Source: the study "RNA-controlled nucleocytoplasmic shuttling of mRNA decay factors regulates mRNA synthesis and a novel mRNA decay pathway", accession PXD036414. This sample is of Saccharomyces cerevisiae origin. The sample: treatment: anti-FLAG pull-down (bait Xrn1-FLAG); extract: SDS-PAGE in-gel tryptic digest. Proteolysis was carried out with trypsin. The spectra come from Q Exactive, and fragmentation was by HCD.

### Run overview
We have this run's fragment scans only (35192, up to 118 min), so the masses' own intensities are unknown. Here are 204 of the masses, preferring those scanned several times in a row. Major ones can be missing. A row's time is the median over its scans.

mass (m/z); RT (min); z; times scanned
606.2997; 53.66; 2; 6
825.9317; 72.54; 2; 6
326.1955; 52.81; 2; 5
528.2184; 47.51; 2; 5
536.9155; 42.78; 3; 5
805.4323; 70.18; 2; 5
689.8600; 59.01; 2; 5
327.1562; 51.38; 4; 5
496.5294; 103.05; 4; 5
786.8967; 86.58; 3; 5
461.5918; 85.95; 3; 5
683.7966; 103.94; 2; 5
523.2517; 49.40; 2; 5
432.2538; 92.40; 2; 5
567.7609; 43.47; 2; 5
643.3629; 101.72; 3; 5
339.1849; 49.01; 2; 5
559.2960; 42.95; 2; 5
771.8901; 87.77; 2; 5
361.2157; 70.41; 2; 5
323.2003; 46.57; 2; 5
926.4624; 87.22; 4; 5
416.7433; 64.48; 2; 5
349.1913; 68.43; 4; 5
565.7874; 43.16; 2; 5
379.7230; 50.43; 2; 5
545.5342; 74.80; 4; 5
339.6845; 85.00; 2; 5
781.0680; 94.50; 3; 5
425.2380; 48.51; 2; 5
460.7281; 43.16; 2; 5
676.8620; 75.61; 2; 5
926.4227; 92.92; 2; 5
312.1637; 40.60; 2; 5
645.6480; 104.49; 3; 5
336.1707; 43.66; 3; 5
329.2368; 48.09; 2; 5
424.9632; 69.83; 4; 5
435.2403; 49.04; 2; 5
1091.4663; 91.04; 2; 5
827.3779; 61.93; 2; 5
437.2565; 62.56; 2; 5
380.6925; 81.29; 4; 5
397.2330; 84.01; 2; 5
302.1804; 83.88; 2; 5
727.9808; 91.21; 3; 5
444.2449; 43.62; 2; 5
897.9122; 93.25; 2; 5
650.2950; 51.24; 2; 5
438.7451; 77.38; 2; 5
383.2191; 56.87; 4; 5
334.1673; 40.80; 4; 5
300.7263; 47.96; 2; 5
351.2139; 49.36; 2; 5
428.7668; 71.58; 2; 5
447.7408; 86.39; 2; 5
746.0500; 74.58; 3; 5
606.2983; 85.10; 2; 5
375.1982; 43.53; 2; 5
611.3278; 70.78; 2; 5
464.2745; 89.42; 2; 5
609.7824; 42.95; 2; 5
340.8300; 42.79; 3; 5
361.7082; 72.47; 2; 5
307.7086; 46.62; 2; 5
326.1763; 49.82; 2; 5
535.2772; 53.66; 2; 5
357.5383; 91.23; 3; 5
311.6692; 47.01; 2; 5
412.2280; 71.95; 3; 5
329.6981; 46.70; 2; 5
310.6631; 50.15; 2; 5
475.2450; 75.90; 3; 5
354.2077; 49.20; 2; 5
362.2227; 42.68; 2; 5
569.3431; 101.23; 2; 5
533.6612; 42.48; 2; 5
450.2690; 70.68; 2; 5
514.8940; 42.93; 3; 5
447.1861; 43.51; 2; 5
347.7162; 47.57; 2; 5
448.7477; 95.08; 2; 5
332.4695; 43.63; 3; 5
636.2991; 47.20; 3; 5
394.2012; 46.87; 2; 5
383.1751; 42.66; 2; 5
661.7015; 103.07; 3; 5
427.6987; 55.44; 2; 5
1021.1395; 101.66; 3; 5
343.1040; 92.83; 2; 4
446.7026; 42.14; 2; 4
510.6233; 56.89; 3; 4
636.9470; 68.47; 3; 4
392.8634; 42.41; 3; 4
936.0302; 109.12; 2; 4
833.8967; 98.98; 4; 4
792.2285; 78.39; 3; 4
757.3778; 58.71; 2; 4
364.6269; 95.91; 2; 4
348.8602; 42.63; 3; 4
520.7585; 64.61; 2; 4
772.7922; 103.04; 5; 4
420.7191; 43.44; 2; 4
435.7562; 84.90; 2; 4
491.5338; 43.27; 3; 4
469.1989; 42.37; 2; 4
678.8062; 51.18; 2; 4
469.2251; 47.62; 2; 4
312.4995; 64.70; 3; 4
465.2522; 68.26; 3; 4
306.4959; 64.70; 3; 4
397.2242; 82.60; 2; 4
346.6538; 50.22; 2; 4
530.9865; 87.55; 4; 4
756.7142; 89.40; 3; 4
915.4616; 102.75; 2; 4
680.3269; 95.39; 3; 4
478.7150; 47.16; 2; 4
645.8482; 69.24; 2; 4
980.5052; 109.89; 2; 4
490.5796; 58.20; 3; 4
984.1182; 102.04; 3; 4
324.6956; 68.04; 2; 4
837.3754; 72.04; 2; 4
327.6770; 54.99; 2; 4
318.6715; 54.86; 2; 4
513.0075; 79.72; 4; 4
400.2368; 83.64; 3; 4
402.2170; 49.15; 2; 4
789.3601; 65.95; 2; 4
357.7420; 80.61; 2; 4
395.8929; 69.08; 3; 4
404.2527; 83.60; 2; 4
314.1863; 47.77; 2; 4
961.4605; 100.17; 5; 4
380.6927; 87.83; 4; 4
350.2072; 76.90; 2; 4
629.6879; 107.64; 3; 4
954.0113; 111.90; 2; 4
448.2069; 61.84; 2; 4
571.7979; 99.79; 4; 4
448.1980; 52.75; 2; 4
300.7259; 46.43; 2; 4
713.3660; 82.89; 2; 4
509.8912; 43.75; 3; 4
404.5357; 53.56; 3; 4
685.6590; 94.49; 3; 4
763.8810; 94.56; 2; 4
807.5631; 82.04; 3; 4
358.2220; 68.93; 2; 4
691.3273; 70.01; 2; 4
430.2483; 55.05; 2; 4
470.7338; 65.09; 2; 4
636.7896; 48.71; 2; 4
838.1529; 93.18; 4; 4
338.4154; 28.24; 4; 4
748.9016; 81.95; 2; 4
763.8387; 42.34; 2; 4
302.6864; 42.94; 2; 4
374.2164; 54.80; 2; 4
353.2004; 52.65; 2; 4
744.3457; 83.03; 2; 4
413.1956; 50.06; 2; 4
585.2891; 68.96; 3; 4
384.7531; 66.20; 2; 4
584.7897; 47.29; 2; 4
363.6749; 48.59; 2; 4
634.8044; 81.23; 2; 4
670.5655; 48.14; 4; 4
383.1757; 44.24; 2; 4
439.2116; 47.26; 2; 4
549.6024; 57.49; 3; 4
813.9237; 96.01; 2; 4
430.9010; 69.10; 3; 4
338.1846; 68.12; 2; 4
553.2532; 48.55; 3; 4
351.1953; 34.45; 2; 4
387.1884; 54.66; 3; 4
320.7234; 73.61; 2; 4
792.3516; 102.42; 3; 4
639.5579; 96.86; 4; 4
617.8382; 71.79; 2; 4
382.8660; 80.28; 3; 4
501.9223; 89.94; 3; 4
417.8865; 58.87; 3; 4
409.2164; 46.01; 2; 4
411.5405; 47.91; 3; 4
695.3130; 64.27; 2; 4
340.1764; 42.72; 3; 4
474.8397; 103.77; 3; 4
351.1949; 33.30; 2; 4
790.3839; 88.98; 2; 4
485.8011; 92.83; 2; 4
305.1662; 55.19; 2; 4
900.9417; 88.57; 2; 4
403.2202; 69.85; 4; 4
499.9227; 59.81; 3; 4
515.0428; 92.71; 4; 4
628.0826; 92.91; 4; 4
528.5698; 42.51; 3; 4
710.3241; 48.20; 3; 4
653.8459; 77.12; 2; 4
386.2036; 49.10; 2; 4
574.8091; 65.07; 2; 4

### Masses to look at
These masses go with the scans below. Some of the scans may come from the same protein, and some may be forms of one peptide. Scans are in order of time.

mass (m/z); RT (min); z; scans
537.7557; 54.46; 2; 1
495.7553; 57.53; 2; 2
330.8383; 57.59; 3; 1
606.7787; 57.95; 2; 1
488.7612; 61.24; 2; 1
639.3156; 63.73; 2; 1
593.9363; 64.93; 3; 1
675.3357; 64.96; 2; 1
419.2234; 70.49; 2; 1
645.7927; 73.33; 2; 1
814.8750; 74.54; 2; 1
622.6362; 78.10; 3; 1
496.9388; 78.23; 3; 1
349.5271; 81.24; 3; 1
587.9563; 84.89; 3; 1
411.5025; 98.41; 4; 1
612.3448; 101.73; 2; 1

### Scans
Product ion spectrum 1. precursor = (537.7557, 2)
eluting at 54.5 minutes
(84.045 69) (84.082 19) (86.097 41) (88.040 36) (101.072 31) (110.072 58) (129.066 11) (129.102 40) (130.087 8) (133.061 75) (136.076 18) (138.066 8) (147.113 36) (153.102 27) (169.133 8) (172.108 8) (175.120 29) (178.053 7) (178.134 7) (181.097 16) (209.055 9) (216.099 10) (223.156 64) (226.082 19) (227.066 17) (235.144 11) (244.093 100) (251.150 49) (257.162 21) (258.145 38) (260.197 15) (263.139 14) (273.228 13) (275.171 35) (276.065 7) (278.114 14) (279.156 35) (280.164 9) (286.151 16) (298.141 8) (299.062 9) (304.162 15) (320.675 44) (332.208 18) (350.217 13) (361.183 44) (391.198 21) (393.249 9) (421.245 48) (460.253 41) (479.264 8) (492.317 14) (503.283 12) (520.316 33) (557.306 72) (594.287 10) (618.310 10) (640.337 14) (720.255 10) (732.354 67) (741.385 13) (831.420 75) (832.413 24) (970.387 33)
Call: DQVNDDQLK
Probability: 99%
Fragment matches: y1+ +K (147.113), y2+ +L (260.197), y4+ +DQ (503.283), y5+ +D (618.310), y6+ +N (732.354), y7+ +V (831.420), b2+ +DQ (244.093), y1-H2O+ (129.102), y1-NH3+ (130.087), b2-H2O+ (226.082), b2-NH3+ (227.066), a1+ (88.040), a2+ (216.099), Imm-Q-NH3 (84.045), Imm-K-NH3 (84.082), Imm-L/I (86.097), Imm-Q (101.072)

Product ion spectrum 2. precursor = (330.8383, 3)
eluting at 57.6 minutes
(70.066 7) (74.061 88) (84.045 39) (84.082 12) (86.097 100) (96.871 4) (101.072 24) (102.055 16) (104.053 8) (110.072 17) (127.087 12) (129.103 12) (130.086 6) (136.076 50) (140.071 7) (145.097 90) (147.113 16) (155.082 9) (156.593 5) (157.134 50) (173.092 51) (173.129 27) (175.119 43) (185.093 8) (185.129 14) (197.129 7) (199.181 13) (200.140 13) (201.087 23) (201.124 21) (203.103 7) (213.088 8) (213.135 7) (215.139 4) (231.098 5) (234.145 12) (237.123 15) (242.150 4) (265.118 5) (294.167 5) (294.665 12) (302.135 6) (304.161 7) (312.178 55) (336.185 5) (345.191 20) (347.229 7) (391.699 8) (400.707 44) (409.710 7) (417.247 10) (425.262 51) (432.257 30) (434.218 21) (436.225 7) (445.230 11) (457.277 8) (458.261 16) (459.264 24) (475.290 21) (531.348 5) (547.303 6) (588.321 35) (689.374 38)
Call: TAETYLHR
Probability: 99%
Fragment matches: y1+ +R (175.119), y2+ +H (312.178), y2++ (156.593), y3+ +L (425.262), y3++ (213.135), y4+ +Y (588.321), y4++ (294.665), y5+ +T (689.374), y5++ (345.191), y6++ +E (409.710), y7++ +A (445.230), b2+ +TA (173.092), b3+ +E (302.135), y2-H2O+ (294.167), y5-H2O++ (336.185), y6-H2O++ (400.707), y7-H2O++ (436.225), b2-H2O+ (155.082), a1+ (74.061), a2+ (145.097), int. AE (201.087), int. ET-CO (203.103), int. ET-H2O (213.088), int. ET (231.098), int. TY-CO (237.123), int. TY (265.118), Imm-E-H2O (84.045), Imm-L/I (86.097), Imm-E (102.055), Imm-H (110.072), Imm-Y (136.076)

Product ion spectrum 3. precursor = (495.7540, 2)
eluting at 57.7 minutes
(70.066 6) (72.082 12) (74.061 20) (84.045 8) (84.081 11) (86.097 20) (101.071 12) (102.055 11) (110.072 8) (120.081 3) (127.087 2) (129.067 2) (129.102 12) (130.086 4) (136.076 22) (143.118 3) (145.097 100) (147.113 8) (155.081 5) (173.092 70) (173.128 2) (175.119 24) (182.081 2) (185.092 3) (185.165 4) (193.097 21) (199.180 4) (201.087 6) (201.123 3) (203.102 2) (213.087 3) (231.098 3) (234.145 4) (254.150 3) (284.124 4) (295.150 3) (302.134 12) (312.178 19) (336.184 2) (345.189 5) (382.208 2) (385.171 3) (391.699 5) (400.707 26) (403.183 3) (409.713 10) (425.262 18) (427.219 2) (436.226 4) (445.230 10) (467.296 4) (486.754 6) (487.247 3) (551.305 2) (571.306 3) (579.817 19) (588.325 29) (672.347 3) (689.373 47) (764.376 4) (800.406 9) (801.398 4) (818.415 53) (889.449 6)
The same neutral mass as scan 2, at another charge and at about the same time. Recurring here: that scan's y1+, y2+, y3+, y4+, y5+, y5++, y6++ and y7++.
Call: TAETYLHR
Probability: 99%
Fragment matches: y1+ +R (175.119), y2+ +H (312.178), y3+ +L (425.262), y4+ +Y (588.325), y5+ +T (689.373), y5++ (345.189), y6+ +E (818.415), y6++ (409.713), y7+ +A (889.449), y7++ (445.230), b2+ +TA (173.092), b3+ +E (302.134), b4+ +T (403.183), y2-NH3+ (295.150), y5-NH3+ (672.347), y5-H2O++ (336.184), y6-H2O+ (800.406), y6-H2O++ (400.707), y7-H2O++ (436.226), b2-H2O+ (155.081), b3-H2O+ (284.124), b4-H2O+ (385.171), a1+ (74.061), a2+ (145.097), int. AE (201.087), int. ET-CO (203.102), int. ET-H2O (213.087), int. ET (231.098), Imm-E-H2O (84.045), Imm-L/I (86.097), Imm-E (102.055), Imm-H (110.072), Imm-Y (136.076)

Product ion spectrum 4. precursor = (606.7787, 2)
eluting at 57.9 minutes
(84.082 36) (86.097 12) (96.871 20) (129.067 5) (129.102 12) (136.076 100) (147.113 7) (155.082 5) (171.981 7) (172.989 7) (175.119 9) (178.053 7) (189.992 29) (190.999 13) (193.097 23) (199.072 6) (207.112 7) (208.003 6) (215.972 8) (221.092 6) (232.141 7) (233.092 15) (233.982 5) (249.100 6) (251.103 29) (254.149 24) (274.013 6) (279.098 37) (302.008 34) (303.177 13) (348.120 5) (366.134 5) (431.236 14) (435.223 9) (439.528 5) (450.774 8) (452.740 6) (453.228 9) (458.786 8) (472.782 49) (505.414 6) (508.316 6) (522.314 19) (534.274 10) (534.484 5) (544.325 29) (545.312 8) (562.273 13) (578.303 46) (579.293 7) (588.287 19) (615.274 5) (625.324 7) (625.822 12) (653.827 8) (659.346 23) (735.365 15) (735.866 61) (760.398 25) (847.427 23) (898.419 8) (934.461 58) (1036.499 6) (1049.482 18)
Call: YDSSTDLQAGR
Probability: 99%
Fragment matches: y1+ +R (175.119), y2+ +G (232.141), y3+ +A (303.177), y4+ +Q (431.236), y5+ +L (544.325), y6+ +D (659.346), y7+ +T (760.398), y8+ +S (847.427), y9+ +S (934.461), y10+ +D (1049.482), b2+ +YD (279.098), b3+ +S (366.134), b3-H2O+ (348.120), a2+ (251.103), Imm-L/I (86.097), Imm-Y (136.076)

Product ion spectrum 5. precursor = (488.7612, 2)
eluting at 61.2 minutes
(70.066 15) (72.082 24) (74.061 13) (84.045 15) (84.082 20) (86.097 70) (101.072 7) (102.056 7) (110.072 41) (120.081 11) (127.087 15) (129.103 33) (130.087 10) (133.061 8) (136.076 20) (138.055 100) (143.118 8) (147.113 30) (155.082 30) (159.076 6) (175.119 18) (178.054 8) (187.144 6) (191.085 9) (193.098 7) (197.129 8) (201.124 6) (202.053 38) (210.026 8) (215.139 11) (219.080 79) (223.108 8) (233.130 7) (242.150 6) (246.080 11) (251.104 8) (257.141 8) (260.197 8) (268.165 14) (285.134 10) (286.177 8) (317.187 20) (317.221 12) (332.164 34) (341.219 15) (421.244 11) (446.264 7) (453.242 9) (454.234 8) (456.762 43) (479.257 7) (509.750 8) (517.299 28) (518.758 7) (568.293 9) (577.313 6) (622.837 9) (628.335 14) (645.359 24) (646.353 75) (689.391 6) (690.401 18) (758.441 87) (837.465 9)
Call: AM[+15.9949]LQAEGIK
Probability: 99%
Fragment matches: y1+ +K (147.113), y2+ +I (260.197), y3+ +G (317.221), y4+ +E (446.264), y5+ +A (517.299), y6+ +Q (645.359), y7+ +L (758.441), y8++ +M[+15.9949] (453.242), b2+ +AM[+15.9949] (219.080), b3+ +L (332.164), y1-H2O+ (129.103), y1-NH3+ (130.087), y6-NH3+ (628.335), y8-CH4SO++ (421.244), b2-CH4SO+ (155.082), b3-CH4SO+ (268.165), a2+ (191.085), p-CH4SO++ (456.762), Imm-E-H2O (84.045), Imm-K-NH3 (84.082), Imm-L/I (86.097), Imm-Q (101.072), Imm-E (102.056)

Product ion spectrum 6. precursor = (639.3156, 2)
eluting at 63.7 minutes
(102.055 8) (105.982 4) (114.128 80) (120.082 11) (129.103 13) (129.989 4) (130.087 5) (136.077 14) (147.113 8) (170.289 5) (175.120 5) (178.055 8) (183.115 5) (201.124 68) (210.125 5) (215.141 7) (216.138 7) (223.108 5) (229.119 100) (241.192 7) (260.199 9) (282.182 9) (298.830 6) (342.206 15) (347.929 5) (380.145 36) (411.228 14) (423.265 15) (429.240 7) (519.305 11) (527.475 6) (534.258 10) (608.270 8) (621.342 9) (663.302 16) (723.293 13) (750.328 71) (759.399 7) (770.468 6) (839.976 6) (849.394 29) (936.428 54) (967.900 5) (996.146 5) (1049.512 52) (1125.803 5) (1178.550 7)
Call: VELSVSEGNESK
Probability: 99%
Fragment matches: y1+ +K (147.113), y5+ (534.258), y6+ +E (663.302), y7+ +S (750.328), y8+ +V (849.394), y9+ +S (936.428), y10+ +L (1049.512), y11+ +E (1178.550), b2+ +VE (229.119), b3+ +L (342.206), b4+ +S (429.240), y1-H2O+ (129.103), y1-NH3+ (130.087), y2-H2O+ (216.138), b4-H2O+ (411.228), a2+ (201.124), Imm-E (102.055)

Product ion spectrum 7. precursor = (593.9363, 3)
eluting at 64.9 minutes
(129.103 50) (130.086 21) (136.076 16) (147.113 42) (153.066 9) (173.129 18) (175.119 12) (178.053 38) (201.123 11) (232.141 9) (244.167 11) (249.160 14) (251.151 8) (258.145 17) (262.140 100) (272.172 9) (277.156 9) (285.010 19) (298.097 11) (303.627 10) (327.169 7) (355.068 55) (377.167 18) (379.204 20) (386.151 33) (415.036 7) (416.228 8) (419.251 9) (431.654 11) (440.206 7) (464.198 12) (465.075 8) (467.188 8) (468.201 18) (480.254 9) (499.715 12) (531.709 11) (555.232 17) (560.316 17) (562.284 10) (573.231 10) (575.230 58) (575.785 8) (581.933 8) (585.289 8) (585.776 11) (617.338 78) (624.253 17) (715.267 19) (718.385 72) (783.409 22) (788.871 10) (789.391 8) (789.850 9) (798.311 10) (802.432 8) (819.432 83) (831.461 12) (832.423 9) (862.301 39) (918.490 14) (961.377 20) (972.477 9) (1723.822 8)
Call: HC[+57.0215]GISC[+57.0215]M[+15.9949]VTTGGTNLR
Probability: 99%
Fragment matches: y1+ +R (175.119), y5+ (560.316), y6+ +G (617.338), y7+ +T (718.385), y8+ +T (819.432), b2+ +HC[+57.0215] (298.097), b4+ +GI (468.201), b5+ +S (555.232), b6+ +C[+57.0215] (715.267), b7+ +M[+15.9949] (862.301), b7++ (431.654), b8+ +V (961.377), b9++ +T (531.709), b10-H2O++ (573.231), a4+ (440.206), int. GIS (258.145)

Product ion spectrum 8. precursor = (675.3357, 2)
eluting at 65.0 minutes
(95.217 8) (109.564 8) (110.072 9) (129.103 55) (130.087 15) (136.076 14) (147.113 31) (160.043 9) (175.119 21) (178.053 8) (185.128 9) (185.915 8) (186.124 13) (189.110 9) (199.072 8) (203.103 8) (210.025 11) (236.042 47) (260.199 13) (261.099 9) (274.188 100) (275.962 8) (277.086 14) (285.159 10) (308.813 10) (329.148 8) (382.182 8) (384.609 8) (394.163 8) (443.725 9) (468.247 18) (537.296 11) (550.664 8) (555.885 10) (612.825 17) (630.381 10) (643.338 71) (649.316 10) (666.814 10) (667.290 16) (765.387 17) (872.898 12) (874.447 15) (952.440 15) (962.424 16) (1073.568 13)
Call: M[+15.9949]EAKDELEQIK
Probability: 99%
Fragment matches: y1+ +K (147.113), y2+ +I (260.199), y5+ +LEQ (630.381), y7+ +DE (874.447), y9+ +AK (1073.568), y9++ (537.296), b2+ +M[+15.9949]E (277.086), b8+ (962.424), y1-H2O+ (129.103), y1-NH3+ (130.087), p-CH4SO++ (643.338), p-NH3++ (666.814)

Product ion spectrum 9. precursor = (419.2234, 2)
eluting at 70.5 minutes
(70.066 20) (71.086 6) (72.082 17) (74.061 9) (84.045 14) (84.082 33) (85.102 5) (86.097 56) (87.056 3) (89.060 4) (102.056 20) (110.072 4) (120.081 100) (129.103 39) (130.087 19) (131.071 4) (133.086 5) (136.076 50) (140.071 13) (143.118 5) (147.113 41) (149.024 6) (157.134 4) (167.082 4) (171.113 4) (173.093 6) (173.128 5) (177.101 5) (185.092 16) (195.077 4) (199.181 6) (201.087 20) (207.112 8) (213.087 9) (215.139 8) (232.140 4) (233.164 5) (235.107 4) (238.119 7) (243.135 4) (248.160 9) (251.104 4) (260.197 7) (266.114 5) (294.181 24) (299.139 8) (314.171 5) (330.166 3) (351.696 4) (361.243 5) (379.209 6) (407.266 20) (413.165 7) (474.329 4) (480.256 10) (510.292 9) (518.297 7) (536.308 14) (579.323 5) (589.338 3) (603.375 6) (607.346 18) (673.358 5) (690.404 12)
Call: ETAELFK
Probability: 99%
Fragment matches: y1+ +K (147.113), y2+ +F (294.181), y3+ +L (407.266), y4+ +E (536.308), y5+ +A (607.346), y1-H2O+ (129.103), y1-NH3+ (130.087), y4-H2O+ (518.297), y5-H2O+ (589.338), b2-H2O+ (213.087), b4-H2O+ (413.165), a1+ (102.056), int. TA (173.093), int. AE (201.087), int. EL-CO (215.139), int. EL (243.135), int. AEL (314.171), Imm-T (74.061), Imm-E-H2O (84.045), Imm-K-NH3 (84.082), Imm-L/I (86.097), Imm-F (120.081)
Another precursor seems to contribute: FSEILTK [z=2] - b2+ (235.107), y2+ (248.160), y3+ (361.243), y4+ (474.329), y5+ (603.375), y6+ (690.404)

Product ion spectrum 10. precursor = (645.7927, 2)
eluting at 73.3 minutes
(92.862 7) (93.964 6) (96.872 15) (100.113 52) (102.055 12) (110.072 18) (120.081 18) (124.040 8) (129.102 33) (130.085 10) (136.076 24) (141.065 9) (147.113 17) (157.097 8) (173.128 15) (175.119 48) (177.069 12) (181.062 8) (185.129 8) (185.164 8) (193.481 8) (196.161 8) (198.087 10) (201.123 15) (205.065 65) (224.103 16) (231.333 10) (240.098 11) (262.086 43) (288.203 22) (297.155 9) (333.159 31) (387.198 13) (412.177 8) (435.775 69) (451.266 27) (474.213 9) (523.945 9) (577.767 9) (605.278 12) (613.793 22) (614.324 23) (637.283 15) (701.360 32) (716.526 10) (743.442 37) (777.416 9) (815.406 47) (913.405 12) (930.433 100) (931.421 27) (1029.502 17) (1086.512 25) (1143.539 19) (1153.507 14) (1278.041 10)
Call: M[+15.9949]GGVDNSYYLR
Probability: 99%
Fragment matches: y1+ +R (175.119), y2+ +L (288.203), y3+ +Y (451.266), y4+ +Y (614.324), y5+ +S (701.360), y6+ +N (815.406), y7+ +D (930.433), y8+ +V (1029.502), y9+ +G (1086.512), y10+ +G (1143.539), b2+ +M[+15.9949]G (205.065), b3+ +G (262.086), y7-NH3+ (913.405), b2-CH4SO+ (141.065), b3-CH4SO+ (198.087), b4-CH4SO+ (297.155), a2+ (177.069), p-CH4SO++ (613.793), p-NH3++ (637.283), int. GV-CO (129.102), int. GV (157.097), Imm-Y (136.076)

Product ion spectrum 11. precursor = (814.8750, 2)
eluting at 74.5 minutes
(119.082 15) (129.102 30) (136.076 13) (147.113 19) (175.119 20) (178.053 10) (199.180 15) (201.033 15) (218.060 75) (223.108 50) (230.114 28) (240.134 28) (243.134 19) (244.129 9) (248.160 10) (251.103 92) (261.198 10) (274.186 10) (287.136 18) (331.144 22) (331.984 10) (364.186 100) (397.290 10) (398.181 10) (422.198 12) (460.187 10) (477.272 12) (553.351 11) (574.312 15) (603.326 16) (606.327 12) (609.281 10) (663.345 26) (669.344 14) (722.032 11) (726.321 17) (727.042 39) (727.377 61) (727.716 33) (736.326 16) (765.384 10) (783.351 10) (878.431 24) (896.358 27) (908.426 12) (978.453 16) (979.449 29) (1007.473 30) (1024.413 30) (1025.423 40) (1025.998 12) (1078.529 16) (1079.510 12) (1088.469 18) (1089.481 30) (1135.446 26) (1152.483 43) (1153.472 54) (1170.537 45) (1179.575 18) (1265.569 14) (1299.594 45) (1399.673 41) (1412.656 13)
Call: SYLIQQC[+57.0215]GM[+15.9949]EEVR
Probability: 99%
Fragment matches: y1+ +R (175.119), y2+ +V (274.186), y6+ (736.326), y7+ +C[+57.0215] (896.358), y8+ +Q (1024.413), y9+ +Q (1152.483), y10+ +I (1265.569), b2+ +SY (251.103), b3+ +L (364.186), b4+ +I (477.272), y9-NH3+ (1135.446), a2+ (223.108), Imm-Y (136.076)

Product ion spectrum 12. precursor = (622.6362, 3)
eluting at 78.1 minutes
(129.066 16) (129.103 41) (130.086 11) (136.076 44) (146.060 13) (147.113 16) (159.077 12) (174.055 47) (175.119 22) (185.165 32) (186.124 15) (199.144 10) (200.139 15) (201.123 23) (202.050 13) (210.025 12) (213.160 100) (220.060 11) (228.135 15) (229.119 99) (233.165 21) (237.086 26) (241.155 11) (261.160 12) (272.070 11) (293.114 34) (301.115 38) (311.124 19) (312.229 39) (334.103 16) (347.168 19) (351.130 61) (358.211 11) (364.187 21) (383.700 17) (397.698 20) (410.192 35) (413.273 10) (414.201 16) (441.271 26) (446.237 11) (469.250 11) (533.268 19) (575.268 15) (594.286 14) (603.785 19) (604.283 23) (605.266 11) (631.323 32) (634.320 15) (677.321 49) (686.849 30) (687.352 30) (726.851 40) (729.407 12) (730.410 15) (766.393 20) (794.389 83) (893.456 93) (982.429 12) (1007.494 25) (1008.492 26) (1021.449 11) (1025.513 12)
Call: DANLVFGKEEETSVGDR
Probability: 99%
Fragment matches: y1+ +R (175.119), y3+ +GD (347.168), y4+ +V (446.237), y5+ +S (533.268), y6+ +T (634.320), y9+ +EEE (1021.449), y10++ +K (575.268), y11++ +G (603.785), y12++ +F (677.321), y13++ +V (726.851), b3+ +DAN (301.115), b4+ +L (414.201), a2+ (159.077), y11++ iso1 (604.283)

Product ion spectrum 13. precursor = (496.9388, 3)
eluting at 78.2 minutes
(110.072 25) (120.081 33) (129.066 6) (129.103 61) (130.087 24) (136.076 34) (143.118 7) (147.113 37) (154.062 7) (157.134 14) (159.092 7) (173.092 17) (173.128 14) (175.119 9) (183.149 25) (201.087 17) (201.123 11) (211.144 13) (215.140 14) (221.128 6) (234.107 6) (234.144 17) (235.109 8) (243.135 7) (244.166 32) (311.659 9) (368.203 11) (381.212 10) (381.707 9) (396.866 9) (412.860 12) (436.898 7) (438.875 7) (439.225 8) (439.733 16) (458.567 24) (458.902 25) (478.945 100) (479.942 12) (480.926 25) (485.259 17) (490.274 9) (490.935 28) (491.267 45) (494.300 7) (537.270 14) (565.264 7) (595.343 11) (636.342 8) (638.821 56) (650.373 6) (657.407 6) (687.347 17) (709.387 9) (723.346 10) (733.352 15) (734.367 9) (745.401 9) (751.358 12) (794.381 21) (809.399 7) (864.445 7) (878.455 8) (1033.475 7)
Call: QKLHC[+57.0215]LNTLFSK
Probability: 99%
Fragment matches: y1+ +K (147.113), y2+ +S (234.144), y3+ +F (381.212), y4+ +L (494.300), y5+ +T (595.343), y6+ +N (709.387), y1-H2O+ (129.103), y1-NH3+ (130.087), b4-NH3+ (490.274), b6-H2O++ (381.707), b7-NH3++ (439.225), p-H2O+++ (490.935), p-NH3+++ (491.267), Imm-H (110.072), Imm-F (120.081)

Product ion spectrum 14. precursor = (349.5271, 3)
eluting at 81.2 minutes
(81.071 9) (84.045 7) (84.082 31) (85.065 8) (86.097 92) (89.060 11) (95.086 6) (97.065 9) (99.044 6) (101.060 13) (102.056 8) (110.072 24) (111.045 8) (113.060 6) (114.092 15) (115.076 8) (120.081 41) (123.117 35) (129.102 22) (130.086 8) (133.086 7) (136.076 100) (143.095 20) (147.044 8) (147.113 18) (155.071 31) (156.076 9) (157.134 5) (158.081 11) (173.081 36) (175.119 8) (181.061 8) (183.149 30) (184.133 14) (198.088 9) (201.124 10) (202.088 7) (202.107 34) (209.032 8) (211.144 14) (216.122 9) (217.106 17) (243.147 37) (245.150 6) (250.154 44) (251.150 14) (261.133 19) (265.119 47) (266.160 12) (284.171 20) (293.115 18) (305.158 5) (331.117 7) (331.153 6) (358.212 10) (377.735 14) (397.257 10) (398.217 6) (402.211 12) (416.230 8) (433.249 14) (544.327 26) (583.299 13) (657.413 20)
Call: YEPLFLHK
Probability: 99%
Fragment matches: y1+ +K (147.113), y2+ +H (284.171), y3+ +L (397.257), y4+ +F (544.327), y5+ +L (657.413), y6++ +P (377.735), b2+ +YE (293.115), y1-H2O+ (129.102), y1-NH3+ (130.086), y2-H2O+ (266.160), y7-H2O++ (433.249), a2+ (265.119), int. PLF (358.212), int. FLH (398.217), Imm-E-H2O (84.045), Imm-K-NH3 (84.082), Imm-L/I (86.097), Imm-E (102.056), Imm-H (110.072), Imm-F (120.081), Imm-Y (136.076)

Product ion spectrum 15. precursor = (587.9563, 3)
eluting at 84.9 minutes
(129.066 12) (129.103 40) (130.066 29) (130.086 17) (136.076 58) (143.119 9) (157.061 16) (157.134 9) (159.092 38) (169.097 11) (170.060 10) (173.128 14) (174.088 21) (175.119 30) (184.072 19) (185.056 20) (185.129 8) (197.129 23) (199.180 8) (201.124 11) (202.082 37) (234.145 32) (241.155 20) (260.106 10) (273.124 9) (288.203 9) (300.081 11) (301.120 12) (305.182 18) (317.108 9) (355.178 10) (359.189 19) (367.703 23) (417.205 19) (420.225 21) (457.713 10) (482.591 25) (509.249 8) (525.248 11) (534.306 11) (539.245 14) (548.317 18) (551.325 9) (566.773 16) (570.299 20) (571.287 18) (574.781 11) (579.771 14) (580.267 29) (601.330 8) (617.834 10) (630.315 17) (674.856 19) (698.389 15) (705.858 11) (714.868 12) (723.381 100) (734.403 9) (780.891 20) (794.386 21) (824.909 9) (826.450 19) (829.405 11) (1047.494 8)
Call: NSDPNGTHLQFFVASK
Probability: 99%
Fragment matches: y2+ +SK (234.145), y3+ +A (305.182), y5+ +FV (551.325), y6+ +F (698.389), y7+ +Q (826.450), y11++ (617.834), y12++ +N (674.856), y13++ +P (723.381), y13+++ (482.591), y14++ +D (780.891), b2+ +NS (202.082), b3+ +D (317.108), y1-H2O+ (129.103), y1-NH3+ (130.086), y13-NH3++ (714.868), b2-H2O+ (184.072), b2-NH3+ (185.056), b3-NH3+ (300.081), a2+ (174.088)

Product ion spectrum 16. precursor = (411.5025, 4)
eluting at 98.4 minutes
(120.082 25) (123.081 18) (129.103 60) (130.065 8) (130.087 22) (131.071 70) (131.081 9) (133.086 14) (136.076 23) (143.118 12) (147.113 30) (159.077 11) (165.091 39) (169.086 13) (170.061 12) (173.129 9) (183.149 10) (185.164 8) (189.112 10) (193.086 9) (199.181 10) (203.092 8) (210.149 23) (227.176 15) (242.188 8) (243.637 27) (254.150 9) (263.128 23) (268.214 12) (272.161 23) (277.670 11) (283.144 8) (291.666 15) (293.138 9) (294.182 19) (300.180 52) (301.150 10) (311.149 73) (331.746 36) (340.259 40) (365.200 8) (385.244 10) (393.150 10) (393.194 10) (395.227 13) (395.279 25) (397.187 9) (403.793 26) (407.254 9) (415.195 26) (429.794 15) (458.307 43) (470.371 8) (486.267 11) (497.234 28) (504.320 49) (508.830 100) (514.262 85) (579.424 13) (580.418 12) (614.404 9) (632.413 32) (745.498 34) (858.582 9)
Call: GDKNVITGLIKPLFK
Probability: 99%
Fragment matches: y1+ +K (147.113), y2+ +F (294.182), y4+ +PL (504.320), y5+ +K (632.413), y6+ +I (745.498), y7+ +L (858.582), y7++ (429.794), y8++ +G (458.307), y9++ +T (508.830), b3+ +GDK (301.150), b4+ +N (415.195), b5+ +V (514.262), y1-H2O+ (129.103), y1-NH3+ (130.087), b3-H2O+ (283.144), b4-H2O+ (397.187), b5-NH3+ (497.234), a5+ (486.267), int. ITG-H2O (254.150), int. ITG (272.161), int. ITGL (385.244), Imm-F (120.082)

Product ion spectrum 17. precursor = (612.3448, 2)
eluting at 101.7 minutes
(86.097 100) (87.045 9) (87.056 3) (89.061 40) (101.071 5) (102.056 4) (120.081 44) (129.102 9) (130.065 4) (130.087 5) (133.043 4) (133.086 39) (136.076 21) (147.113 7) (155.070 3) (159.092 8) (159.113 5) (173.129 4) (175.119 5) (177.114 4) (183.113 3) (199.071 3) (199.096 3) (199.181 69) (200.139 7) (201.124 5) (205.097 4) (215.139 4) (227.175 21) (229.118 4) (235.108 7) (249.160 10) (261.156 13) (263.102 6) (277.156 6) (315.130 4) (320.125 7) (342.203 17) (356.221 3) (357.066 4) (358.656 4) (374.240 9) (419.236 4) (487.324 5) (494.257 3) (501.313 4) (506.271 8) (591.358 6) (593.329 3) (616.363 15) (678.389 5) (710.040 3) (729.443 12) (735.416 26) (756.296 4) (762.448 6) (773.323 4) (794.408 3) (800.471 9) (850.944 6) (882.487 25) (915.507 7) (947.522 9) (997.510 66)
Call: LIDFGSAVVFR
Probability: 99%
Fragment matches: y1+ +R (175.119), y5+ (591.358), y6+ +S (678.389), y7+ +G (735.416), y8+ +F (882.487), y9+ +D (997.510), b2+ +LI (227.175), b3+ +D (342.203), a2+ (199.181), int. ID-CO (201.124), int. FG (205.097), int. ID (229.118), int. DF-CO (235.108), int. DF (263.102), int. DFG (320.125), Imm-L/I (86.097), Imm-F (120.081)

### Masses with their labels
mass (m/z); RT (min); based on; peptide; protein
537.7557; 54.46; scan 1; DQVNDDQLK; ENA2 (or a close relative)
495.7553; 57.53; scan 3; TAETYLHR; DHH1
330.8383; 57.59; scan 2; TAETYLHR; DHH1
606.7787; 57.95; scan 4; YDSSTDLQAGR; SQS1
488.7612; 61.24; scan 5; AM[+15.9949]LQAEGIK; RRP14
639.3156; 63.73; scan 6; VELSVSEGNESK; SQS1
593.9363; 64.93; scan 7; HC[+57.0215]GISC[+57.0215]M[+15.9949]VTTGGTNLR; DHH1
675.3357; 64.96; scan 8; M[+15.9949]EAKDELEQIK; RRP14
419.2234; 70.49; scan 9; ETAELFK; UTP22
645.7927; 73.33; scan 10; M[+15.9949]GGVDNSYYLR; SQS1
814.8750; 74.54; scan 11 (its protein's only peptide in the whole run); SYLIQQC[+57.0215]GM[+15.9949]EEVR; TY1B-LR4 (or a close relative) (rests on one peptide)
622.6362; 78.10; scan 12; DANLVFGKEEETSVGDR; ENA2 (or a close relative)
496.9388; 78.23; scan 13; QKLHC[+57.0215]LNTLFSK; DHH1
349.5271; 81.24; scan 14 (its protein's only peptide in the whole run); YEPLFLHK; SAM50 (rests on one peptide)
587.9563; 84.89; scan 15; NSDPNGTHLQFFVASK; UTP22
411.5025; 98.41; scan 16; GDKNVITGLIKPLFK; UTP22
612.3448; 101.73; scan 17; LIDFGSAVVFR; HRK1

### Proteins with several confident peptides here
- Scans 1 and 12: 2 peptides of Sodium/potassium exporting P-type ATPase 2 (ENA2, Q01896). These scans cover residues 189-205 and 618-626 of its 1091 residues. Each could also come from a close relative.
- Scans 2, 3, 7 and 13: 3 peptides of ATP-dependent RNA helicase DHH1 (DHH1, P39517). These scans cover residues 140-155, 269-280 and 363-370 of its 506 residues.
- Scans 4, 6 and 10: 3 peptides of Protein SQS1 (SQS1, P53866). These scans cover residues 103-113, 250-261 and 401-411 of its 767 residues.
- Scans 5 and 8: 2 peptides of Ribosomal RNA-processing protein 14 (RRP14, P36080). These scans cover residues 311-321 and 331-339 of its 434 residues.
- Scans 9, 15 and 16: 3 peptides of U3 small nucleolar RNA-associated protein 22 (UTP22, P53254). These scans cover residues 93-99, 1029-1044 and 1177-1191 of its 1237 residues.